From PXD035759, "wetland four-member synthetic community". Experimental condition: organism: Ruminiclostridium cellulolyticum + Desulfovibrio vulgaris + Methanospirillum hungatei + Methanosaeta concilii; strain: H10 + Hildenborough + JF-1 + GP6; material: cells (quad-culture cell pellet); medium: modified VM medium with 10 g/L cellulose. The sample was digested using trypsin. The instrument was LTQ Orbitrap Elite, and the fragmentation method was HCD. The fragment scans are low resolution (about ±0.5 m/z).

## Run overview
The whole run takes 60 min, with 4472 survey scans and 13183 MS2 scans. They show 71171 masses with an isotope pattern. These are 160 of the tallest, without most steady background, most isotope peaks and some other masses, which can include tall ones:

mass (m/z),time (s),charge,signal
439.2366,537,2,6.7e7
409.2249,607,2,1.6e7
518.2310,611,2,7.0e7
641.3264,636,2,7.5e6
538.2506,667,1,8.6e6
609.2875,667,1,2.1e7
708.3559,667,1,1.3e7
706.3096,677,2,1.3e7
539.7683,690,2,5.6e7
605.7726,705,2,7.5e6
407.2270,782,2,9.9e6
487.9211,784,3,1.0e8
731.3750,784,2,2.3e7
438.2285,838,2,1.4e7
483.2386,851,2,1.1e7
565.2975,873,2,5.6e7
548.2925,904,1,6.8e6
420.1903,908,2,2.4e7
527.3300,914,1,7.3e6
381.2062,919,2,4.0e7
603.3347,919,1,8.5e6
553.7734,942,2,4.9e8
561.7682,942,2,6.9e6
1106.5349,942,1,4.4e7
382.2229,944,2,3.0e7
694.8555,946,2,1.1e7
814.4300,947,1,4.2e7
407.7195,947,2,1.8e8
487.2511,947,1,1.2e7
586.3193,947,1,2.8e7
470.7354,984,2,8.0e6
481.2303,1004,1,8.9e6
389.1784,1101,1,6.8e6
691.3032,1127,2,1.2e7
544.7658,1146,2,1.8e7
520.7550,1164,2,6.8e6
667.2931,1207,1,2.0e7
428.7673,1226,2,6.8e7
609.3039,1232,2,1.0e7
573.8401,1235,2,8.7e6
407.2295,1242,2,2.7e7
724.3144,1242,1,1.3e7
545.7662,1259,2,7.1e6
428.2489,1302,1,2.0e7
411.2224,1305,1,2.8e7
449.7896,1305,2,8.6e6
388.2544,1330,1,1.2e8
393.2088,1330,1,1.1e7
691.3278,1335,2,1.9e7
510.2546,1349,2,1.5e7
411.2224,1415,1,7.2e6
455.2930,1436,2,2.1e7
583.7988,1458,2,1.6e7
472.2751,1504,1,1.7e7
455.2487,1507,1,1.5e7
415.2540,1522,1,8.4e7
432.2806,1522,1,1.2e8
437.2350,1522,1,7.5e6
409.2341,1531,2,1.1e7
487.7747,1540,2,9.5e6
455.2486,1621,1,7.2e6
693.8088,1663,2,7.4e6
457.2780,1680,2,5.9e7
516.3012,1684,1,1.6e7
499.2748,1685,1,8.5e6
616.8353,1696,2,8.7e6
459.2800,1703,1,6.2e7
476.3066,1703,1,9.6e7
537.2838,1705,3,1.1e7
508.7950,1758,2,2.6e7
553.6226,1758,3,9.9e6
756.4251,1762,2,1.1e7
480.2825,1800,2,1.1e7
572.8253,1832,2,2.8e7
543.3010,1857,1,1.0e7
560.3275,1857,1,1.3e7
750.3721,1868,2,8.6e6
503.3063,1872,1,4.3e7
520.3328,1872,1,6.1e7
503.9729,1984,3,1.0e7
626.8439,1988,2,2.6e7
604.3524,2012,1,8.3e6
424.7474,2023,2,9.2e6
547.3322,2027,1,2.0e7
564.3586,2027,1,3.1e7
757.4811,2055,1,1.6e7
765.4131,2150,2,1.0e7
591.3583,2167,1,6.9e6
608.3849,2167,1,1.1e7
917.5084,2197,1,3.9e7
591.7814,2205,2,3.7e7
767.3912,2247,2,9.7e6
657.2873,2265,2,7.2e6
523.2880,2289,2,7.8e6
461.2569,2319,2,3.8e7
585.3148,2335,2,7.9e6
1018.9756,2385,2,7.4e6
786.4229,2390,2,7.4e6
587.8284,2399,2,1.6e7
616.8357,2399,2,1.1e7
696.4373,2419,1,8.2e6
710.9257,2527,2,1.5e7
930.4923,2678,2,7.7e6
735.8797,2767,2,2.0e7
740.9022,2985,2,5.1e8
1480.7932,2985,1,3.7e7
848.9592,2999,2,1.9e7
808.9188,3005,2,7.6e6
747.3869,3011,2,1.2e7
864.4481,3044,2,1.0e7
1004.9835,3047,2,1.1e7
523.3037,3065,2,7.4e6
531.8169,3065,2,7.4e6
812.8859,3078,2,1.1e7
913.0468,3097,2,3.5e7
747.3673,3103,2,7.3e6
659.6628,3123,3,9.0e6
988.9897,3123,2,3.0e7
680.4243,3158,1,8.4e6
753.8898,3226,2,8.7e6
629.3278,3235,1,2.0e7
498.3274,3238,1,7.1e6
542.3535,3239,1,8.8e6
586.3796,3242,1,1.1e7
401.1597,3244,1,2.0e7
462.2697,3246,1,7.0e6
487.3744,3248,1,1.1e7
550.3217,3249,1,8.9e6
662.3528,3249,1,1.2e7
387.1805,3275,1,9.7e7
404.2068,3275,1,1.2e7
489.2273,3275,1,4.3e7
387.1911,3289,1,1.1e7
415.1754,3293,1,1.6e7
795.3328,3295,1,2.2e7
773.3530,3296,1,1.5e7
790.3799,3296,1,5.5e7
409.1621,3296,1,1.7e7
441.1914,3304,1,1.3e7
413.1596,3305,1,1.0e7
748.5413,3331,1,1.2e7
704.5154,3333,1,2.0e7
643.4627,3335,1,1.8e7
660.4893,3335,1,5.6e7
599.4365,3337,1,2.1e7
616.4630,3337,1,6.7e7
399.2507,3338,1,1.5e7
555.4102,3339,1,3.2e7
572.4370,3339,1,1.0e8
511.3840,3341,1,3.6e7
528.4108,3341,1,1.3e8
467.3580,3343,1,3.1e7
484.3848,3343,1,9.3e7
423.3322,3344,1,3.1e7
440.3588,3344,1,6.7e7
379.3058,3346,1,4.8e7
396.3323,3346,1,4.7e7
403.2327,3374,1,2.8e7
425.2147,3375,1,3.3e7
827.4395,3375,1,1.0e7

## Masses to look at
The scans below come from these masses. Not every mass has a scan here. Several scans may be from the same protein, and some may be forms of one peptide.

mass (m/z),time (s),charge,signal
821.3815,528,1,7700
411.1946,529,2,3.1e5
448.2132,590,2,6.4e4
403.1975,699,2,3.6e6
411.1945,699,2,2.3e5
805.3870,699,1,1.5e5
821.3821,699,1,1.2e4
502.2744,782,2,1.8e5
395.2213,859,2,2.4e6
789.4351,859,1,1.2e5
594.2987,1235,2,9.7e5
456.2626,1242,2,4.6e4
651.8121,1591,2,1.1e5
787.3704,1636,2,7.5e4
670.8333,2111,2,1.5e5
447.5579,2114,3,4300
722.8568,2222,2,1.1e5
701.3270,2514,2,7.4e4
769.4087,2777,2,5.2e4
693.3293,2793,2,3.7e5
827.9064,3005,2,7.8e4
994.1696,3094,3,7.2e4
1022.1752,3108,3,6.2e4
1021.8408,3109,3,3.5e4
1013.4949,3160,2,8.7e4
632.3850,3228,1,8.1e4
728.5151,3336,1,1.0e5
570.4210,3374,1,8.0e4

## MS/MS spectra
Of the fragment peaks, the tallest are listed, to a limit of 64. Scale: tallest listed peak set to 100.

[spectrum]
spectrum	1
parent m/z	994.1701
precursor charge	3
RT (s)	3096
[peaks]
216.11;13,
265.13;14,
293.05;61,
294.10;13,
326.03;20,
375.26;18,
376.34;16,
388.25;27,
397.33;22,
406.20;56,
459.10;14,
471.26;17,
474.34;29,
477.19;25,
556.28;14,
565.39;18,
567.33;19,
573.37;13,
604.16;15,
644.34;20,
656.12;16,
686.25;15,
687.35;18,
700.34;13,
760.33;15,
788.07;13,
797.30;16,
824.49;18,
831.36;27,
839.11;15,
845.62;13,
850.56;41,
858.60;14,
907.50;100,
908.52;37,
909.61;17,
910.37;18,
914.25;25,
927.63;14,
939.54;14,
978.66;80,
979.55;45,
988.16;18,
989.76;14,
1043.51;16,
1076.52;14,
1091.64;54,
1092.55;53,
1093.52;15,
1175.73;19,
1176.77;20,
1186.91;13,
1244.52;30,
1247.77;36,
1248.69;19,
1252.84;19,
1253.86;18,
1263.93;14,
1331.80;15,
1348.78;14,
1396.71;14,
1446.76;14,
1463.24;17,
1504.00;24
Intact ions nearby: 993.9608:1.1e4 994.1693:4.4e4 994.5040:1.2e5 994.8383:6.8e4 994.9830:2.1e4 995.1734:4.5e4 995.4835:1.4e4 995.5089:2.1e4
Peak annotations: y3 +DIK = 375.26, y4 +V = 474.34, y5 +V = 573.37, y7 +YN = 850.56, y8 +G = 907.50, y9 +A = 978.66, y10 +L = 1091.64, y12 +GV = 1247.77, y13 +T = 1348.78, y24 2+ = 1252.84, b2 +EY = 293.05, b3 +I = 406.20, b4 +A = 477.19, b10 = 1043.51, y13-NH3 = 1331.80, b3-H2O = 388.25, b16-H2O 2+ = 858.60, a2 = 265.13, b5-H2O or y5-NH3 = 556.28, y6 or b6 = 687.35, parent-H2O 3+ = 988.16, y8 M+1 = 908.52, y9 M+1 = 979.55, y12 M+1 = 1248.69
Peptide: EYIAPIDAGIQEAM[Oxidation]NTGVLAGYNVVDIK
Confidence in the match: 0.99

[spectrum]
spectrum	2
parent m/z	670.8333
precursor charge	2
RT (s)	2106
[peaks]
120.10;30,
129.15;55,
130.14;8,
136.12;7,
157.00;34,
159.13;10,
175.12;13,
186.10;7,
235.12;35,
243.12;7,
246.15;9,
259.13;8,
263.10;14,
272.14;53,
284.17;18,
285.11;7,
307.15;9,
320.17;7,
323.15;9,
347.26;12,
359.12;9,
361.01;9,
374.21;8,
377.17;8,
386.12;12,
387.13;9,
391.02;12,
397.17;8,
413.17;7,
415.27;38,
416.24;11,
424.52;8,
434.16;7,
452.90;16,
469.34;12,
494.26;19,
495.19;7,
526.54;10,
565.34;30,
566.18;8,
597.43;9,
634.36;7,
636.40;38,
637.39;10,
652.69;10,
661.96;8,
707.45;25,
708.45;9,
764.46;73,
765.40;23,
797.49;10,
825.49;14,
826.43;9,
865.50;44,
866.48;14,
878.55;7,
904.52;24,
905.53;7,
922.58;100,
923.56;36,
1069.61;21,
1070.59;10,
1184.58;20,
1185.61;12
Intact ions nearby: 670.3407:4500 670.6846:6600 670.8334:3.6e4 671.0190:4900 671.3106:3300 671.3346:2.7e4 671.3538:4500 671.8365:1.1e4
Peak annotations: y1 +R = 175.12, y2 +A = 246.15, y3 +T = 347.26, y4 +F = 494.26, y5 +A = 565.34, y6 +A = 636.40, y7 +A = 707.45, y8 +G = 764.46, y9 +T = 865.50, y10 +G = 922.58, y11 +F = 1069.61, y12 +D = 1184.58, b2 +GV = 157.00, b3 +D = 272.14, b7 = 634.36, y10-H2O = 904.52, y10-H2O 2+ = 452.90, a2 = 129.15, parent-H2O 2+ = 661.96, imm F = 120.10, y4 M+1 = 495.19, y5 M+1 = 566.18, y6 M+1 = 637.39, y7 M+1 = 708.45, y8 M+1 = 765.40, y9 M+1 = 866.48, y10 M+1 = 923.56, y11 M+1 = 1070.59, y12 M+1 = 1185.61
Peptide: GVDFGTGAAAFTAR
Confidence in the match: 0.99

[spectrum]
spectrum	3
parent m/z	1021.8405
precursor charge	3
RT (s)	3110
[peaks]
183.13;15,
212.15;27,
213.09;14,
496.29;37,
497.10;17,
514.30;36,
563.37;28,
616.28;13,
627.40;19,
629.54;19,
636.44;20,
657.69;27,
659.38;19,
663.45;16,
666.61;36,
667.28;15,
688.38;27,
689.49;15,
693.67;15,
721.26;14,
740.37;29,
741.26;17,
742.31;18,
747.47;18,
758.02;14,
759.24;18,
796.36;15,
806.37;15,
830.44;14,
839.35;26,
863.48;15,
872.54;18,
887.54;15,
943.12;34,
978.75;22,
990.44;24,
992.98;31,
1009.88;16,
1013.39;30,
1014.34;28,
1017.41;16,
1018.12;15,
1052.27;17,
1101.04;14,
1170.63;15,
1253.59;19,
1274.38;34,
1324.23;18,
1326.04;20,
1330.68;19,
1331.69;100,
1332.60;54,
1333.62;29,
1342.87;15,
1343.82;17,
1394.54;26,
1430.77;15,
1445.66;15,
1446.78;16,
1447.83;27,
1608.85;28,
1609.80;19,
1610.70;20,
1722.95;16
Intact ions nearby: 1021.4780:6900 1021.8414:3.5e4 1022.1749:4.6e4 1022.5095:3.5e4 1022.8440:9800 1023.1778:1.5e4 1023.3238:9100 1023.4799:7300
Peak annotations: y6 = 688.38, y9 +NGM = 990.44, y12 +PDE = 1331.69, y12 2+ = 666.61, y13 +N = 1445.66, y14 +Y = 1608.85, b6 = 514.30, b14 = 1342.87, b3-H2O = 212.15, b13-H2O = 1253.59, b12 or y21 2+ = 1170.63, y6 M+1 = 689.49, y12 M+1 = 1332.60, y13 M+1 = 1446.78, y14 M+1 = 1609.80
Peptide: AGTVGQPLFGIETAIYNPDENGMGEIITR
Confidence in the match: 0.90

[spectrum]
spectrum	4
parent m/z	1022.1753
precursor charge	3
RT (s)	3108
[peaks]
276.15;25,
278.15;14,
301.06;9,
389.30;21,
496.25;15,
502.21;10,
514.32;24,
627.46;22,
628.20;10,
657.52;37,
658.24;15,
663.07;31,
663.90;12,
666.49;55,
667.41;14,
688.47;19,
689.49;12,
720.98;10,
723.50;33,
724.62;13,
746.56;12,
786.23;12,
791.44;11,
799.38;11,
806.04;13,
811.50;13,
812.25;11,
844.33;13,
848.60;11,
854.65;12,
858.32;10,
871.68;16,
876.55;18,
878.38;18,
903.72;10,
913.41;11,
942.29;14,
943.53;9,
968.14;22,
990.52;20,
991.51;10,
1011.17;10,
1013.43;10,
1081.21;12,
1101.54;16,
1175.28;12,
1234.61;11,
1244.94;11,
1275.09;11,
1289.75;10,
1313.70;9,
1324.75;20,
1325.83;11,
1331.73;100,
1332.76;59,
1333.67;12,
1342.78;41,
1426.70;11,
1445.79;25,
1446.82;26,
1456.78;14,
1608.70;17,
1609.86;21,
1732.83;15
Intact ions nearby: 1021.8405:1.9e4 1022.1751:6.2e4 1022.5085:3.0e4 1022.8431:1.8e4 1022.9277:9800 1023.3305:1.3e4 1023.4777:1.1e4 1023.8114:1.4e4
Peak annotations: y2 +TR = 276.15, y3 +I = 389.30, y6 +GEI = 688.47, y8 +GM = 876.55, y9 +N = 990.52, y11 +DE = 1234.61, y12 +P = 1331.73, y12 2+ = 666.49, y13 +N = 1445.79, y13 2+ = 723.50, y14 +Y = 1608.70, b6 = 514.32, b9 +PLF = 871.68, b14 = 1342.78, b17 +IYN = 1732.83, y10-H2O = 1101.54, y12-H2O = 1313.70, b14-H2O = 1324.75, b14-H2O 2+ = 663.07, b6-H2O or y9 2+ = 496.25, y9 M+1 = 991.51, b14-H2O M+1 = 1325.83, y12 M+1 = 1332.76, y13 M+1 = 1446.82
Peptide: AGTVGQPLFGIETAIYNPDENGMGEIITR via the M+1 peak
Confidence in the match: 0.99

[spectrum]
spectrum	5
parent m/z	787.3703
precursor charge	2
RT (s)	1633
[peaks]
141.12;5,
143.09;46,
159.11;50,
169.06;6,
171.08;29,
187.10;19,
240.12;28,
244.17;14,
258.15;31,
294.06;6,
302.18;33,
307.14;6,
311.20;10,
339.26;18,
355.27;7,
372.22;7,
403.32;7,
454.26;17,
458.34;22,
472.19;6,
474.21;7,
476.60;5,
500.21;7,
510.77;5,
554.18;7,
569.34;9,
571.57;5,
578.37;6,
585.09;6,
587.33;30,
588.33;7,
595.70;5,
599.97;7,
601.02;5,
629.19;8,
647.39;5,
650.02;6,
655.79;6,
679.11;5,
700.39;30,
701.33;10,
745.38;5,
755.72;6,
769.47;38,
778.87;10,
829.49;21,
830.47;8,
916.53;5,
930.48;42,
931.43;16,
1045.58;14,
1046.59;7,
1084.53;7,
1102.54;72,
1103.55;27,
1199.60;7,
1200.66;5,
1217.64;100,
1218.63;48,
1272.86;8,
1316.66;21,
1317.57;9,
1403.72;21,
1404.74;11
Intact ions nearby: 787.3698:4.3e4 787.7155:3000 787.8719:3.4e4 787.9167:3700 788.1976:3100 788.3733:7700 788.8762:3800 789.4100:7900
Peak annotations: y3 +PAD = 302.18, y4 +R = 458.34, y5 +E = 587.33, y6 +I = 700.39, y7 +E = 829.49, y8 +T = 930.48, y9 +D = 1045.58, y10 +G = 1102.54, y11 +D = 1217.64, y12 +V = 1316.66, y13 +S = 1403.72, b2 +GI = 171.08, b3 +S = 258.15, b5 +VD = 472.19, b8 +GDT = 745.38, y2-H2O = 187.10, y5-H2O = 569.34, y10-H2O = 1084.53, y11-H2O = 1199.60, b3-H2O = 240.12, b4-H2O = 339.26, b5-H2O = 454.26, a2 = 143.09, y5 M+1 = 588.33, y6 M+1 = 701.33, y7 M+1 = 830.47, y8 M+1 = 931.43, y9 M+1 = 1046.59, y10 M+1 = 1103.55, y11-H2O M+1 = 1200.66, y11 M+1 = 1218.63, y12 M+1 = 1317.57, y13 M+1 = 1404.74
Peptide: GISVDGDTEIERPAD
Confidence in the match: 0.99

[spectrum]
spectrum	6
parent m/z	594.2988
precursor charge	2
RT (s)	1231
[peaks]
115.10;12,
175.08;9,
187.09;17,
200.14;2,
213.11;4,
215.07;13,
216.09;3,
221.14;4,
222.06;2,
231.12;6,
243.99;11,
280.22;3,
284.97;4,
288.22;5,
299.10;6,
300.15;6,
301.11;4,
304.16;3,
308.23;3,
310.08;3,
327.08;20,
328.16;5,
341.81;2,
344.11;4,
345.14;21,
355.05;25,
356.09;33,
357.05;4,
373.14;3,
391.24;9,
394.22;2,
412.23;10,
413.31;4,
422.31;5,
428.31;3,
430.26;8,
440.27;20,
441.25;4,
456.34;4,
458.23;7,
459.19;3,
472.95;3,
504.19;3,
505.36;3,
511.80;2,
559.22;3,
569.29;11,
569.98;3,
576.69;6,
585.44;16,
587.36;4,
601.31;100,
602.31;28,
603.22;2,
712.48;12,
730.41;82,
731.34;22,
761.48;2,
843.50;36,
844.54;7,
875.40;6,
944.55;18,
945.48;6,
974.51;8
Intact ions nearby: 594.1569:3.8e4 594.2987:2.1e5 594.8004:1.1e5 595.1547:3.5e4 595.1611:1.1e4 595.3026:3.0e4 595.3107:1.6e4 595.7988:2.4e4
Peak annotations: y1 +R = 175.08, y2 +E = 304.16, y3 +S = 391.24, y4 +L = 504.19, y5 +P = 601.31, y6 +E = 730.41, y7 +I = 843.50, y7 2+ = 422.31, y8 +T = 944.55, b2 +GG = 115.10, b3 +E = 243.99, b4 +T = 345.14, b5 +I = 458.23, b6 +E = 587.36, y3-H2O = 373.14, y6-H2O = 712.48, b4-H2O = 327.08, b5-H2O = 440.27, b6-H2O = 569.29, a5 = 430.26, parent-H2O 2+ = 585.44, b5-H2O M+1 = 441.25, b5 M+1 = 459.19, y5 M+1 = 602.31, y6 M+1 = 731.34, y7 M+1 = 844.54, y8 M+1 = 945.48
Peptide: GGETIEPLSER
Confidence in the match: 0.99

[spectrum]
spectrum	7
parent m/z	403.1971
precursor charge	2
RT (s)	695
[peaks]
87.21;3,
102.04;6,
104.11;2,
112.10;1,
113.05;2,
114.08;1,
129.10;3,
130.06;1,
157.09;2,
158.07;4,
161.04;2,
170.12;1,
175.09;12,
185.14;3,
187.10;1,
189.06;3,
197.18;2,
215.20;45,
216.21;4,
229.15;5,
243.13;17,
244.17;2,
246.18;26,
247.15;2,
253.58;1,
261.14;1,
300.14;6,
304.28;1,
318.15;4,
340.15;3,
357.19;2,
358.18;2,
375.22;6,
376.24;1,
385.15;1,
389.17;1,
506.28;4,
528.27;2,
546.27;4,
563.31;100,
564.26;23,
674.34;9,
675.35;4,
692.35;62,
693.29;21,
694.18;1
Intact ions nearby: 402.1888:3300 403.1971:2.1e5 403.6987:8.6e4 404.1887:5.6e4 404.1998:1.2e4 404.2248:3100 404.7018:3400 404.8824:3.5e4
Peak annotations: y1 +R = 175.09, y2 +A = 246.18, y3 +E = 375.22, y4 +M = 506.28, y5 +G = 563.31, y6 +E = 692.35, b2 +IE = 243.13, b3 +G = 300.14, y1-H2O = 157.09, y1-NH3 = 158.07, y2-NH3 = 229.15, y3-NH3 = 358.18, y5-NH3 = 546.27, y6-H2O = 674.34, a2 = 215.20, y3 M+1 = 376.24, y5 M+1 = 564.26, y6 M+1 = 693.29
Peptide: IEGMEAR
Confidence in the match: 0.99

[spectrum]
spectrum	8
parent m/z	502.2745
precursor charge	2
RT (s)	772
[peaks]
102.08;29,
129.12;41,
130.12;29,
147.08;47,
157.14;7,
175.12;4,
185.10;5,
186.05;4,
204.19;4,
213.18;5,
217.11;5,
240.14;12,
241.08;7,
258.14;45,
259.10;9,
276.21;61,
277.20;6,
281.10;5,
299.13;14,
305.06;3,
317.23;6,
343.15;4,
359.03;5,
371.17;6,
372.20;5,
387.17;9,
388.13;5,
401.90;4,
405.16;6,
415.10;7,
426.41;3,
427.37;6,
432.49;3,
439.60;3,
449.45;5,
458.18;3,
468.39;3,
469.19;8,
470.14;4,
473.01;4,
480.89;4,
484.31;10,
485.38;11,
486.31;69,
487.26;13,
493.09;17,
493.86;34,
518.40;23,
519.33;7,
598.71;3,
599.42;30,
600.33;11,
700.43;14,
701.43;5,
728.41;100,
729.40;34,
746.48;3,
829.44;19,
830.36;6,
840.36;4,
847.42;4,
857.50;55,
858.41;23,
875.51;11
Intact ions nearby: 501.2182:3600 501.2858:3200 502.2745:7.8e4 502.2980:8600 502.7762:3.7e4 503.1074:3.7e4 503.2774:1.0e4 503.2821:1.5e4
Peak annotations: y1 +K = 147.08, y2 +E = 276.21, y3 +E = 405.16, y4 +I = 518.40, y5 2+ +D = 317.23, y6 +L = 746.48, y7 +T = 847.42, b2 +RT = 258.14, b3 +L = 371.17, b4 +D = 486.31, b5 +I = 599.42, b6 +E = 728.41, b7 +E = 857.50, y3-H2O = 387.17, b2-H2O = 240.14, b4-H2O = 468.39, b4-NH3 = 469.19, b7-NH3 = 840.36, a1 = 129.12, a6 = 700.43, y7-H2O or a7 = 829.44, parent-H2O 2+ = 493.09, b4 M+1 = 487.26, y4 M+1 = 519.33, b5 M+1 = 600.33, b6 M+1 = 729.40, b7 M+1 = 858.41
Peptide: RTLDIEEK
Confidence in the match: 0.99

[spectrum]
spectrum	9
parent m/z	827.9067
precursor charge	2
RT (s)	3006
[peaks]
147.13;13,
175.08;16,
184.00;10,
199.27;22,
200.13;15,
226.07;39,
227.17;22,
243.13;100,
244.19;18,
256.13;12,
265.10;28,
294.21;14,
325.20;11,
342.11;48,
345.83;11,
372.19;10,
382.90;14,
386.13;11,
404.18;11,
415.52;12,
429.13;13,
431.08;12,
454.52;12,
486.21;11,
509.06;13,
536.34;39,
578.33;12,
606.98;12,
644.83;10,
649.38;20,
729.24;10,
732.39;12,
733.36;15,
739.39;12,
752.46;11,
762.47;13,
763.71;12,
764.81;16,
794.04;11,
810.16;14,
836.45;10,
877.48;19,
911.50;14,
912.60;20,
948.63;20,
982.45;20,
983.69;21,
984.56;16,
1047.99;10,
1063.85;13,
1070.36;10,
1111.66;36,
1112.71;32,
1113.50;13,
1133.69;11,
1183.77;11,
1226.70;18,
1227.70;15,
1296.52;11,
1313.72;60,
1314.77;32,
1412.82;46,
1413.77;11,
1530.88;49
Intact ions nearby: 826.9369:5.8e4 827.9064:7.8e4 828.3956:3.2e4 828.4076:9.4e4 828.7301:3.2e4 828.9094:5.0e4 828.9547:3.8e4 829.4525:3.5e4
Peak annotations: y1 +K = 147.13, y2 +F = 294.21, y4 +NQ = 536.34, y5 +I = 649.38, y6 +L = 762.47, y7 +D = 877.48, y8 +A = 948.63, y9 +Y = 1111.66, y10 +D = 1226.70, y11 +S = 1313.72, y12 +V = 1412.82, b2 +NQ = 243.13, b3 +V = 342.11, b4 +S = 429.13, b2-NH3 = 226.07, b3-NH3 = 325.20, y10 M+1 = 1227.70, y11 M+1 = 1314.77, y12 M+1 = 1413.77
Peptide: NQVSDYADLINQFK
Confidence in the match: 0.99

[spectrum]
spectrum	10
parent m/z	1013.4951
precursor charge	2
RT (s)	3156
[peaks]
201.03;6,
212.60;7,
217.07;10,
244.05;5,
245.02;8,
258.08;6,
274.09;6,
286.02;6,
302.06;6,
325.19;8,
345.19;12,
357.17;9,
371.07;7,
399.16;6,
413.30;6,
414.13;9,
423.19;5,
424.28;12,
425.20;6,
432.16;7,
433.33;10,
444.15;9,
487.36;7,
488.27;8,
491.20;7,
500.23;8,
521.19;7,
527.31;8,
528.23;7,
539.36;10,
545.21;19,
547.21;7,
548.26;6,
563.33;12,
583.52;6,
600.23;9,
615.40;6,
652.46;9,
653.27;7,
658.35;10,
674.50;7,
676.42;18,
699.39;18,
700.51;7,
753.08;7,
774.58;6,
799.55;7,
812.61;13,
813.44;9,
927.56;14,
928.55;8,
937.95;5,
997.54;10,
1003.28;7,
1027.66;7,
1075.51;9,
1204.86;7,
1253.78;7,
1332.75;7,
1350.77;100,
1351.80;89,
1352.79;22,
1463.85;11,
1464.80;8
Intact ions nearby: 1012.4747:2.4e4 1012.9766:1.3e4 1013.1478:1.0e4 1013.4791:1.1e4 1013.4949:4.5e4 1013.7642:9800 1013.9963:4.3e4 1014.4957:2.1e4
Peak annotations: y3 +FEK = 423.19, y5 +FE = 699.39, y6 +I = 812.61, y7 +D = 927.56, y11 = 1253.78, y12 +P = 1350.77, y13 +L = 1463.85, b3 +AGD = 244.05, b4 +T = 345.19, b5 +S = 432.16, b6 +M = 563.33, b7 +L = 676.42, y12-H2O = 1332.75, b5-H2O = 414.13, b6-H2O = 545.21, b7-H2O = 658.35, y5 M+1 = 700.51, y6 M+1 = 813.44, y7 M+1 = 928.55, y12 M+1 = 1351.80, y13 M+1 = 1464.80
Peptide: AGDTSMLPGGLVDIFEFEK
Confidence in the match: 0.99

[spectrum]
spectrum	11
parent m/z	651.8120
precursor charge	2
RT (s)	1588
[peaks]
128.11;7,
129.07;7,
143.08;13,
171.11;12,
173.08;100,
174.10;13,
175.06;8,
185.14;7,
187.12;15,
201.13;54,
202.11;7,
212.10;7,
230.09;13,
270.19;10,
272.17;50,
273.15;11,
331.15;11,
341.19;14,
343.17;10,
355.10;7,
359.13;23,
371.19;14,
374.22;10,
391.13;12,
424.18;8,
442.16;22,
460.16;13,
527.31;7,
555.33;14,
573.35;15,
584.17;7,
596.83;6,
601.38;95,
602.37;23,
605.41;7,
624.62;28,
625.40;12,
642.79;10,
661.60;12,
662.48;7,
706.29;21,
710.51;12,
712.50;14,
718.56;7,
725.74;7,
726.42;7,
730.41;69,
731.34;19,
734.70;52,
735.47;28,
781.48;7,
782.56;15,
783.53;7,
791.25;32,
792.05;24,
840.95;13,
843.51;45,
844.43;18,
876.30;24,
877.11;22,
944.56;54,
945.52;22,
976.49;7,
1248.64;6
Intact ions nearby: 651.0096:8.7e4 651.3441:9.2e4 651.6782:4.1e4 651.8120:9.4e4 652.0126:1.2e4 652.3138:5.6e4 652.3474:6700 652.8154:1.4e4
Compared with scan 6, this peptide measures about 115.03 Da heavier. Shared peaks include scan 6's y3, y5, y6, y7 and y8. Moved by the same mass: scan 6's b2 to 230.09 (b3 here), b3 to 359.13 (b4 here), b4 to 460.16 (b5 here), b5 to 573.35 (b6 here).
Peak annotations: y3 +SER = 391.13, y5 +PL = 601.38, y6 +E = 730.41, y7 +I = 843.51, y8 +T = 944.56, b2 +DG = 173.08, b3 +G = 230.09, b4 +E = 359.13, b5 +T = 460.16, b6 +I = 573.35, y3-NH3 = 374.22, y6-H2O = 712.50, b3-H2O = 212.10, b4-H2O = 341.19, b5-H2O = 442.16, b6-H2O = 555.33, b8-H2O = 781.48, a4 = 331.15, parent-H2O 2+ = 642.79, y5 M+1 = 602.37, y6 M+1 = 731.34, y7 M+1 = 844.43, y8 M+1 = 945.52
Peptide: DGGETIEPLSER
Confidence in the match: 0.99

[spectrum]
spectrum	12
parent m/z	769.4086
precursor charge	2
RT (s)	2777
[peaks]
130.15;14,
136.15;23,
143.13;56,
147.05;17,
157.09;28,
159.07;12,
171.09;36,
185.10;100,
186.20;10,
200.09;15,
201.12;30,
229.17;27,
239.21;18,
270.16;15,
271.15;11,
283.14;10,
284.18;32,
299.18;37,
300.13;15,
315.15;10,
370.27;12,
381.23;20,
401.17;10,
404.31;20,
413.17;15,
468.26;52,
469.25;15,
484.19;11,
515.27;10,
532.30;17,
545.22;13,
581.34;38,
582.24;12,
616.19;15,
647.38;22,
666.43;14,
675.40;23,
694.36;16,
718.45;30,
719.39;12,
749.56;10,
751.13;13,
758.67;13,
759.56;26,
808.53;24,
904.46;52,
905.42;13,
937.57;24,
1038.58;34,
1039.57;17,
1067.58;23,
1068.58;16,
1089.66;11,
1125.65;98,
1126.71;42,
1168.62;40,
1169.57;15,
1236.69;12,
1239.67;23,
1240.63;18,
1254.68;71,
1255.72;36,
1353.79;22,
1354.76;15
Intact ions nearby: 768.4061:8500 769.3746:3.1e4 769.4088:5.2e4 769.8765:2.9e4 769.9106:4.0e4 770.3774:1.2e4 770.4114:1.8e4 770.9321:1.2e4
Peak annotations: y1 +K = 147.05, y3 +SF = 381.23, y4 +S = 468.26, y5 +I = 581.34, y6 +I = 694.36, y7 +N = 808.53, y8 +E = 937.57, y9 +T = 1038.58, y10 +S = 1125.65, y11 +E = 1254.68, y12 +V = 1353.79, b2 +LA = 185.10, b3 +V = 284.18, b4 +E = 413.17, y1-NH3 = 130.15, y11-H2O = 1236.69, a2 = 157.09, y4 M+1 = 469.25, y5 M+1 = 582.24, y9 M+1 = 1039.57, y10 M+1 = 1126.71, y11 M+1 = 1255.72, y12 M+1 = 1354.76
Peptide: LAVESTENIISSFK
Confidence in the match: 0.99

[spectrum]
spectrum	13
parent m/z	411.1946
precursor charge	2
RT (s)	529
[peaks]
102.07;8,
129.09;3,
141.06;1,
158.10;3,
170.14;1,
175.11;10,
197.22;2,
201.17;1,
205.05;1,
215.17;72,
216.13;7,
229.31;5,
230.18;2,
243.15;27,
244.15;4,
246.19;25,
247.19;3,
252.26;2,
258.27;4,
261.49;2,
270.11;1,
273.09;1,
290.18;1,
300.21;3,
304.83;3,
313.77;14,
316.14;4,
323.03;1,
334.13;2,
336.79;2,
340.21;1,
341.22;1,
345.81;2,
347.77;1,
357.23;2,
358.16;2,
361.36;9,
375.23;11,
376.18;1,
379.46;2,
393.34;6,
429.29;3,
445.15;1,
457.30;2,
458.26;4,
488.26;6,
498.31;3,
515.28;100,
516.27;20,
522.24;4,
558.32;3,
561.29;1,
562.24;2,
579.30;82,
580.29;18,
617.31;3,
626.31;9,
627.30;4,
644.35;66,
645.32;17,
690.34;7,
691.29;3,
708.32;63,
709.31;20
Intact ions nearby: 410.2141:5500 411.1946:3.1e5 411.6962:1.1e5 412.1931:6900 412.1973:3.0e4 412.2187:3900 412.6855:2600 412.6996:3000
Against scan 7, the neutral mass is about 16.00 Da heavier. The peaks in common include scan 7's b2, b3, y1, y2 and y3. Moved by the same mass: that scan's y4 to 522.24, y5 to 579.30, y6 to 708.32.
Peak annotations: y1 +R = 175.11, y2 +A = 246.19, y3 +E = 375.23, y4 +M[Oxidation] = 522.24, y5 +G = 579.30, y6 +E = 708.32, b2 +IE = 243.15, b3 +G = 300.21, y1-NH3 = 158.10, y3-H2O = 357.23, y6-H2O = 690.34, b4-H2O = 429.29, b5-H2O = 558.32, a2 = 215.17, y3 M+1 = 376.18, y5 M+1 = 580.29, y6 M+1 = 709.31
Peptide: IEGM[Oxidation]EAR
Confidence in the match: 0.99

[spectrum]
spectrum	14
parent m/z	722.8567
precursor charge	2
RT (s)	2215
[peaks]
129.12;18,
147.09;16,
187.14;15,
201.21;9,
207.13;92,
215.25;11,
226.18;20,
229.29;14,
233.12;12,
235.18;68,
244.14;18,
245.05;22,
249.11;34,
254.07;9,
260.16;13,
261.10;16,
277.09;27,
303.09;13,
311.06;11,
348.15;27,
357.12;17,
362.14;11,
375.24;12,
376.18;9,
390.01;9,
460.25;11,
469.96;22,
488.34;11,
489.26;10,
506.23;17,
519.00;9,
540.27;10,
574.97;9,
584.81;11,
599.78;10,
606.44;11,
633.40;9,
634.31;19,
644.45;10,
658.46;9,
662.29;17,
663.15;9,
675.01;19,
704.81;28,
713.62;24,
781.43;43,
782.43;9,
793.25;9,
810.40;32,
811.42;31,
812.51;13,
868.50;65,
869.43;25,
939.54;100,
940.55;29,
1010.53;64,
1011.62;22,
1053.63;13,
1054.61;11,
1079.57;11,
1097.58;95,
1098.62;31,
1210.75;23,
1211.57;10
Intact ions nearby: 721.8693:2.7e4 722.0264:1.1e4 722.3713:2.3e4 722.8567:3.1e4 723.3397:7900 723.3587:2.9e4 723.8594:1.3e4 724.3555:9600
Peak annotations: y5 = 634.31, y6 +F = 781.43, y7 +S = 868.50, y8 +A = 939.54, y9 +A = 1010.53, y10 +S = 1097.58, y11 +L = 1210.75, b2 +SF = 235.18, b3 +L = 348.15, y10-H2O = 1079.57, a2 = 207.13, b5-H2O or y4-H2O = 488.34, y4 or b5 = 506.23, y6 M+1 = 782.43, y7 M+1 = 869.43, y8 M+1 = 940.55, y9 M+1 = 1011.62, y10 M+1 = 1098.62, y11 M+1 = 1211.57
Peptide: SFLSAASFQETTR
Confidence in the match: 0.99

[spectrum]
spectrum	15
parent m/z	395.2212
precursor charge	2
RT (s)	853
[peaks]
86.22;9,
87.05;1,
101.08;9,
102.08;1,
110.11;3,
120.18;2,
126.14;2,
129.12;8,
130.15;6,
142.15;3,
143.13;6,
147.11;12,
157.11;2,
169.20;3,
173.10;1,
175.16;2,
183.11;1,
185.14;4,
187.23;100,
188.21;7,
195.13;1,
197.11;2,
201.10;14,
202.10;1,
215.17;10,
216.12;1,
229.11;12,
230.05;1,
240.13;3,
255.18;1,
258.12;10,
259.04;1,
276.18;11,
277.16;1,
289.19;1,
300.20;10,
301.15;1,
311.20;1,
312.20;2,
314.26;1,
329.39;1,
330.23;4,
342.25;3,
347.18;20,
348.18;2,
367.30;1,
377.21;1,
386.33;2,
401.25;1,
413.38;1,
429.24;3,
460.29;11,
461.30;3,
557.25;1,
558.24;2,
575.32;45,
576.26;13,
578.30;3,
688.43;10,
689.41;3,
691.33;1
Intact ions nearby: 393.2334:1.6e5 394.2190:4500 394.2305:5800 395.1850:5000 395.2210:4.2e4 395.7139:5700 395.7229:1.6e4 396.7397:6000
Peak annotations: y1 +K = 147.11, y2 +E = 276.18, y3 +A = 347.18, y4 +I = 460.29, y5 +D = 575.32, y6 +L = 688.43, b2 +TL = 215.17, y1-H2O = 129.12, y2-H2O = 258.12, y5-NH3 = 558.24, b2-H2O = 197.11, a2 = 187.23, imm L/I = 86.22, y4 M+1 = 461.30, y5 M+1 = 576.26, y6 M+1 = 689.41
Peptide: TLDIAEK
Confidence in the match: 0.98

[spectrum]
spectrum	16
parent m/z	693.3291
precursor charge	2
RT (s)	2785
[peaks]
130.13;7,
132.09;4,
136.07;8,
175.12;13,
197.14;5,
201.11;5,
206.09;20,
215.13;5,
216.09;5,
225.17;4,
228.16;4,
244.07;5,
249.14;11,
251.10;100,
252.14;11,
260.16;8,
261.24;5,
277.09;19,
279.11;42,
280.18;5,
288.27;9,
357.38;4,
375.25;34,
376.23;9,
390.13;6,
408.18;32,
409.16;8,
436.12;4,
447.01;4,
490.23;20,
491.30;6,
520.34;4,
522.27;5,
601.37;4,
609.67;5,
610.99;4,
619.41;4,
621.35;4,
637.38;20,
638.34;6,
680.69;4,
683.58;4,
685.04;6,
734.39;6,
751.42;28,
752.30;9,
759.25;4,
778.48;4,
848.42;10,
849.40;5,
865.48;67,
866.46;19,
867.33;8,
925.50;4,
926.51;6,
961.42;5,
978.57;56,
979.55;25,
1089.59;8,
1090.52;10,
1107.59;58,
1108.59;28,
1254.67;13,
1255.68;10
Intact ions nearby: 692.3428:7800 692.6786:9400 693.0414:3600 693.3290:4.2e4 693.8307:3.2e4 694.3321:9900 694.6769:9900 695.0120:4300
Peak annotations: y1 +R = 175.12, y2 +I = 288.27, y3 +S = 375.25, y4 +D = 490.23, y5 +F = 637.38, y6 +N = 751.42, y7 +N = 865.48, y8 +L = 978.57, y9 +E = 1107.59, y10 +F = 1254.67, b2 +MF = 279.11, b3 +E = 408.18, y5-H2O = 619.41, y6-NH3 = 734.39, y7-NH3 = 848.42, y9-H2O = 1089.59, y9-NH3 = 1090.52, b3-H2O = 390.13, a2 = 251.10, y3 M+1 = 376.23, b3 M+1 = 409.16, y4 M+1 = 491.30, y5 M+1 = 638.34, y6 M+1 = 752.30, y7-NH3 M+1 = 849.40, y7 M+1 = 866.46, y8 M+1 = 979.55, y9 M+1 = 1108.59, y10 M+1 = 1255.68
Peptide: MFELNNFDSIR
Confidence in the match: 0.99

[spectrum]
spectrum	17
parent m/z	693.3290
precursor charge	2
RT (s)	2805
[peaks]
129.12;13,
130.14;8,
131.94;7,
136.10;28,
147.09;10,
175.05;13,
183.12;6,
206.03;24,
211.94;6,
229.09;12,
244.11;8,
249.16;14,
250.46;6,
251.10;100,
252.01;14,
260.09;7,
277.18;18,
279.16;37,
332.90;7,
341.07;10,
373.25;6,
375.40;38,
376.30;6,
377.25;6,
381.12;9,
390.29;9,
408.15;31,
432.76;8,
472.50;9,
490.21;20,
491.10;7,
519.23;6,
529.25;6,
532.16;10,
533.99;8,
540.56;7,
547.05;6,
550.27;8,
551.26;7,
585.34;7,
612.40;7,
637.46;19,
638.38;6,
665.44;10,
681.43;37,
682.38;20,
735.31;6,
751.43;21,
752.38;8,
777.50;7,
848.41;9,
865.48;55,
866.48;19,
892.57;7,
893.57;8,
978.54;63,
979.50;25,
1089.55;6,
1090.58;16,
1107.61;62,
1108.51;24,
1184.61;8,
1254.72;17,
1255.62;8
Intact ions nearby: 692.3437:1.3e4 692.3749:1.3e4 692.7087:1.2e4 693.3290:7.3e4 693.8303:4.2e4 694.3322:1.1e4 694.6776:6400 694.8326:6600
The same precursor as scan 16 and at about the same time. Shared peaks include that scan's y3, y4, y5, y6, y7, y8, y9 and y10.
Peak annotations: y1 +R = 175.05, y3 +SI = 375.40, y4 +D = 490.21, y5 +F = 637.46, y6 +N = 751.43, y7 +N = 865.48, y8 +L = 978.54, y9 +E = 1107.61, y10 +F = 1254.72, b2 +MF = 279.16, b3 +E = 408.15, y7-NH3 = 848.41, y9-H2O = 1089.55, y9-NH3 = 1090.58, b3-H2O = 390.29, a2 = 251.10, y4 M+1 = 491.10, y5 M+1 = 638.38, y6 M+1 = 752.38, y7 M+1 = 866.48, y8 M+1 = 979.50, y9 M+1 = 1108.51, y10 M+1 = 1255.62
Peptide: MFELNNFDSIR
Confidence in the match: 0.99

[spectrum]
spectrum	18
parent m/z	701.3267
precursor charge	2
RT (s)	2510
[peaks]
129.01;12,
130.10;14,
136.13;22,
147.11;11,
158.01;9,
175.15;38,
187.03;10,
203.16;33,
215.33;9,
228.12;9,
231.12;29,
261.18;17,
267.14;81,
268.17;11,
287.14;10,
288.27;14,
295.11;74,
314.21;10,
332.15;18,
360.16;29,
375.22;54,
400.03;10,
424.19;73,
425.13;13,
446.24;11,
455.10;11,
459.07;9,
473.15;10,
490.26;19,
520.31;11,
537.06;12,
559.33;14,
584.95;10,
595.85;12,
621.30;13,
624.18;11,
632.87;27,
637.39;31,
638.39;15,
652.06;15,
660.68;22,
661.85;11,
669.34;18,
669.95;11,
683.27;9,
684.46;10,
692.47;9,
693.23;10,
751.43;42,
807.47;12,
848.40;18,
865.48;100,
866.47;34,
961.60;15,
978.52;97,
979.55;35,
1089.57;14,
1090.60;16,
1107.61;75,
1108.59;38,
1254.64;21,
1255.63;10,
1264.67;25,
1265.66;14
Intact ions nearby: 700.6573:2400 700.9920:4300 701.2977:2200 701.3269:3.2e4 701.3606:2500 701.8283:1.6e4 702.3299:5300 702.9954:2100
Compared with scan 16, the neutral mass is about 16.00 Da heavier. Recurring here: that scan's y3, y4, y5, y6, y7, y8, y9 and y10. Moved by the same mass: scan 16's b2 to 295.11, b3 to 424.19.
Peak annotations: y1 +R = 175.15, y2 +I = 288.27, y3 +S = 375.22, y4 +D = 490.26, y5 +F = 637.39, y6 +N = 751.43, y7 +N = 865.48, y8 +L = 978.52, y9 +E = 1107.61, y10 +F = 1254.64, b2 +M[Oxidation]F = 295.11, b3 +E = 424.19, y7-NH3 = 848.40, y9-H2O = 1089.57, a2 = 267.14, parent-H2O 2+ = 692.47, b3 M+1 = 425.13, y5 M+1 = 638.39, y7 M+1 = 866.47, y8 M+1 = 979.55, y9 M+1 = 1108.59, y10 M+1 = 1255.63
Peptide: M[Oxidation]FELNNFDSIR
Confidence in the match: 0.99

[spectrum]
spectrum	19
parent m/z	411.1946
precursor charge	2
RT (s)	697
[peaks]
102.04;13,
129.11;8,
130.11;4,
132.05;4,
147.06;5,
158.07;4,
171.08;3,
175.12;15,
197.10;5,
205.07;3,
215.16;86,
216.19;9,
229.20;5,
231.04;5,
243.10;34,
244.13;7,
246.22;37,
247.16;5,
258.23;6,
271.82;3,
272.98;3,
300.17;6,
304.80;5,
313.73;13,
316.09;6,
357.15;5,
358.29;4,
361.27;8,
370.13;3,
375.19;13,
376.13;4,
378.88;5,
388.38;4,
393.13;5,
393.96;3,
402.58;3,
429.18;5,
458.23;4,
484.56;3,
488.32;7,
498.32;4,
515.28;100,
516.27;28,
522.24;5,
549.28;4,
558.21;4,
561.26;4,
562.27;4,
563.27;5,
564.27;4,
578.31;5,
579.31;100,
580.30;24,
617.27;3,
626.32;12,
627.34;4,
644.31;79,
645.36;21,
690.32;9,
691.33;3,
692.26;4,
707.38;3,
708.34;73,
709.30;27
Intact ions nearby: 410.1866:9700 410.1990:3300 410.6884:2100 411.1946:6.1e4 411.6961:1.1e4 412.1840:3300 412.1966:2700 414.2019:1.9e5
Same precursor as scan 13, but 3 min later. The peaks in common include scan 13's b2, b3, y1, y2, y3, y4, y5 and y6.
Peak annotations: y1 +R = 175.12, y2 +A = 246.22, y3 +E = 375.19, y4 +M[Oxidation] = 522.24, y5 +G = 579.31, y6 +E = 708.34, b2 +IE = 243.10, b3 +G = 300.17, y1-NH3 = 158.07, y5-H2O = 561.26, y6-H2O = 690.32, b4-H2O = 429.18, b5-H2O = 558.21, a2 = 215.16, y3 M+1 = 376.13, y5 M+1 = 580.30, y6 M+1 = 709.30
Peptide: IEGM[Oxidation]EAR
Confidence in the match: 0.99

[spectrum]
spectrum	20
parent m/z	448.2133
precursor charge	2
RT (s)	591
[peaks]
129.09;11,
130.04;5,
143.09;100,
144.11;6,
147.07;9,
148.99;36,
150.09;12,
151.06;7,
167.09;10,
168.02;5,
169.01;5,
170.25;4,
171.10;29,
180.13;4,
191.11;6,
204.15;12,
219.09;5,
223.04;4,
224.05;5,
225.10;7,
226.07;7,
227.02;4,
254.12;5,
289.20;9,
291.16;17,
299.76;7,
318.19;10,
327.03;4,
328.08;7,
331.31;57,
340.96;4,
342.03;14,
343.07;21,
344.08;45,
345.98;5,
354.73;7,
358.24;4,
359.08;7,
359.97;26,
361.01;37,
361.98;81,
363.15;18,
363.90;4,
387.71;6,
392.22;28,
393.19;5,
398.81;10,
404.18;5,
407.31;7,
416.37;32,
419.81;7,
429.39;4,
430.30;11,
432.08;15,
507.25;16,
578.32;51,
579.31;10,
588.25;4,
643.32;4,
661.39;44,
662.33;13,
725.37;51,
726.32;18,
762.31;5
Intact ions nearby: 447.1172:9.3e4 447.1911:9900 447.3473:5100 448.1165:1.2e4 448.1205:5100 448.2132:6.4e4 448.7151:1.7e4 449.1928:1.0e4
Peak annotations: y1 +K = 147.07, y2 +G = 204.15, y3 +S = 291.16, y4 +T = 392.22, y5 +D = 507.25, y5 2+ = 254.12, y6 +A = 578.32, y7 +M[Oxidation] = 725.37, y8 2+ +L = 419.81, b2 +GL = 171.10, b3 +M[Oxidation] = 318.19, y1-H2O = 129.09, a2 = 143.09, y4 M+1 = 393.19, y6 M+1 = 579.31, y7 M+1 = 726.32
Peptide: GLM[Oxidation]ADTSGK
Confidence in the match: 0.99

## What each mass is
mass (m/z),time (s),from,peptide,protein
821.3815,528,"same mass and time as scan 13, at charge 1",IEGM[Oxidation]EAR,fusA
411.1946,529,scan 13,IEGM[Oxidation]EAR,fusA
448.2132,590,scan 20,GLM[Oxidation]ADTSGK,rpoC
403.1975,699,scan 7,IEGMEAR,fusA
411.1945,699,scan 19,IEGM[Oxidation]EAR,fusA
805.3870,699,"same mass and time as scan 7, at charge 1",IEGMEAR,fusA
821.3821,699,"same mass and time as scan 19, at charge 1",IEGM[Oxidation]EAR,fusA
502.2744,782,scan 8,RTLDIEEK,"a variant or close relative of Transcriptional regulator, AbrB family (B8I4J8)"
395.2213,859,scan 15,TLDIAEK,"Transcriptional regulator, AbrB family (B8I4J8)"
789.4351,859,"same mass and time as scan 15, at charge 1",TLDIAEK,"Transcriptional regulator, AbrB family (B8I4J8)"
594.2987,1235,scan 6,GGETIEPLSER,rpoC
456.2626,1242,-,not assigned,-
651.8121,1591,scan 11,DGGETIEPLSER,rpoC
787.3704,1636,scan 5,GISVDGDTEIERPAD,fusA
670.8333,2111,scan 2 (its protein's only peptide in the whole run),GVDFGTGAAAFTAR,cellulase (B8I0L2) (rests on one peptide)
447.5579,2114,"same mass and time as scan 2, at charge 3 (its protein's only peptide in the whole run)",GVDFGTGAAAFTAR,cellulase (B8I0L2) (rests on one peptide)
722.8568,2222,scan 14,SFLSAASFQETTR,rpoC
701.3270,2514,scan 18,M[Oxidation]FELNNFDSIR,rpoC
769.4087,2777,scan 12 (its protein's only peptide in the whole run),LAVESTENIISSFK,Amino acid adenylation domain protein (B8I981) (rests on one peptide)
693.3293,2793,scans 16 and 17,MFELNNFDSIR,rpoC
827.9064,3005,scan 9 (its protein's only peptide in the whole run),NQVSDYADLINQFK,Uncharacterized protein (B8I4K3) (rests on one peptide)
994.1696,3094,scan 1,EYIAPIDAGIQEAM[Oxidation]NTGVLAGYNVVDIK,fusA
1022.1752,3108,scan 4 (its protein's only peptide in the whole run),AGTVGQPLFGIETAIYNPDENGMGEIITR via the M+1 peak,AMP-dependent synthetase and ligase (B8I8N5) (rests on one peptide)
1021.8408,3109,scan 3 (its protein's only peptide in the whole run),AGTVGQPLFGIETAIYNPDENGMGEIITR,AMP-dependent synthetase and ligase (B8I8N5) (rests on one peptide)
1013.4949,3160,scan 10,AGDTSMLPGGLVDIFEFEK,rpoC
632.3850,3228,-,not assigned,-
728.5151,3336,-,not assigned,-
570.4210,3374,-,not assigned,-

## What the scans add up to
- Scans 1, 5, 7, 13 and 19: 3 peptides of Elongation factor G (fusA, B8I5N7). These scans cover residues 289-303, 535-562 and 629-635 of its 693 residues.
- Scans 6, 10, 11, 14, 16, 17, 18 and 20: 6 peptides of DNA-directed RNA polymerase subunit beta' (rpoC, B8I5N3). These scans cover residues 1-11, 725-733, 807-818, 1062-1080 and 1111-1123 of its 1169 residues.
- Scans 8 and 15: 2 peptides of Transcriptional regulator, AbrB family (Ccel_0164, B8I4J8) or of its close relatives.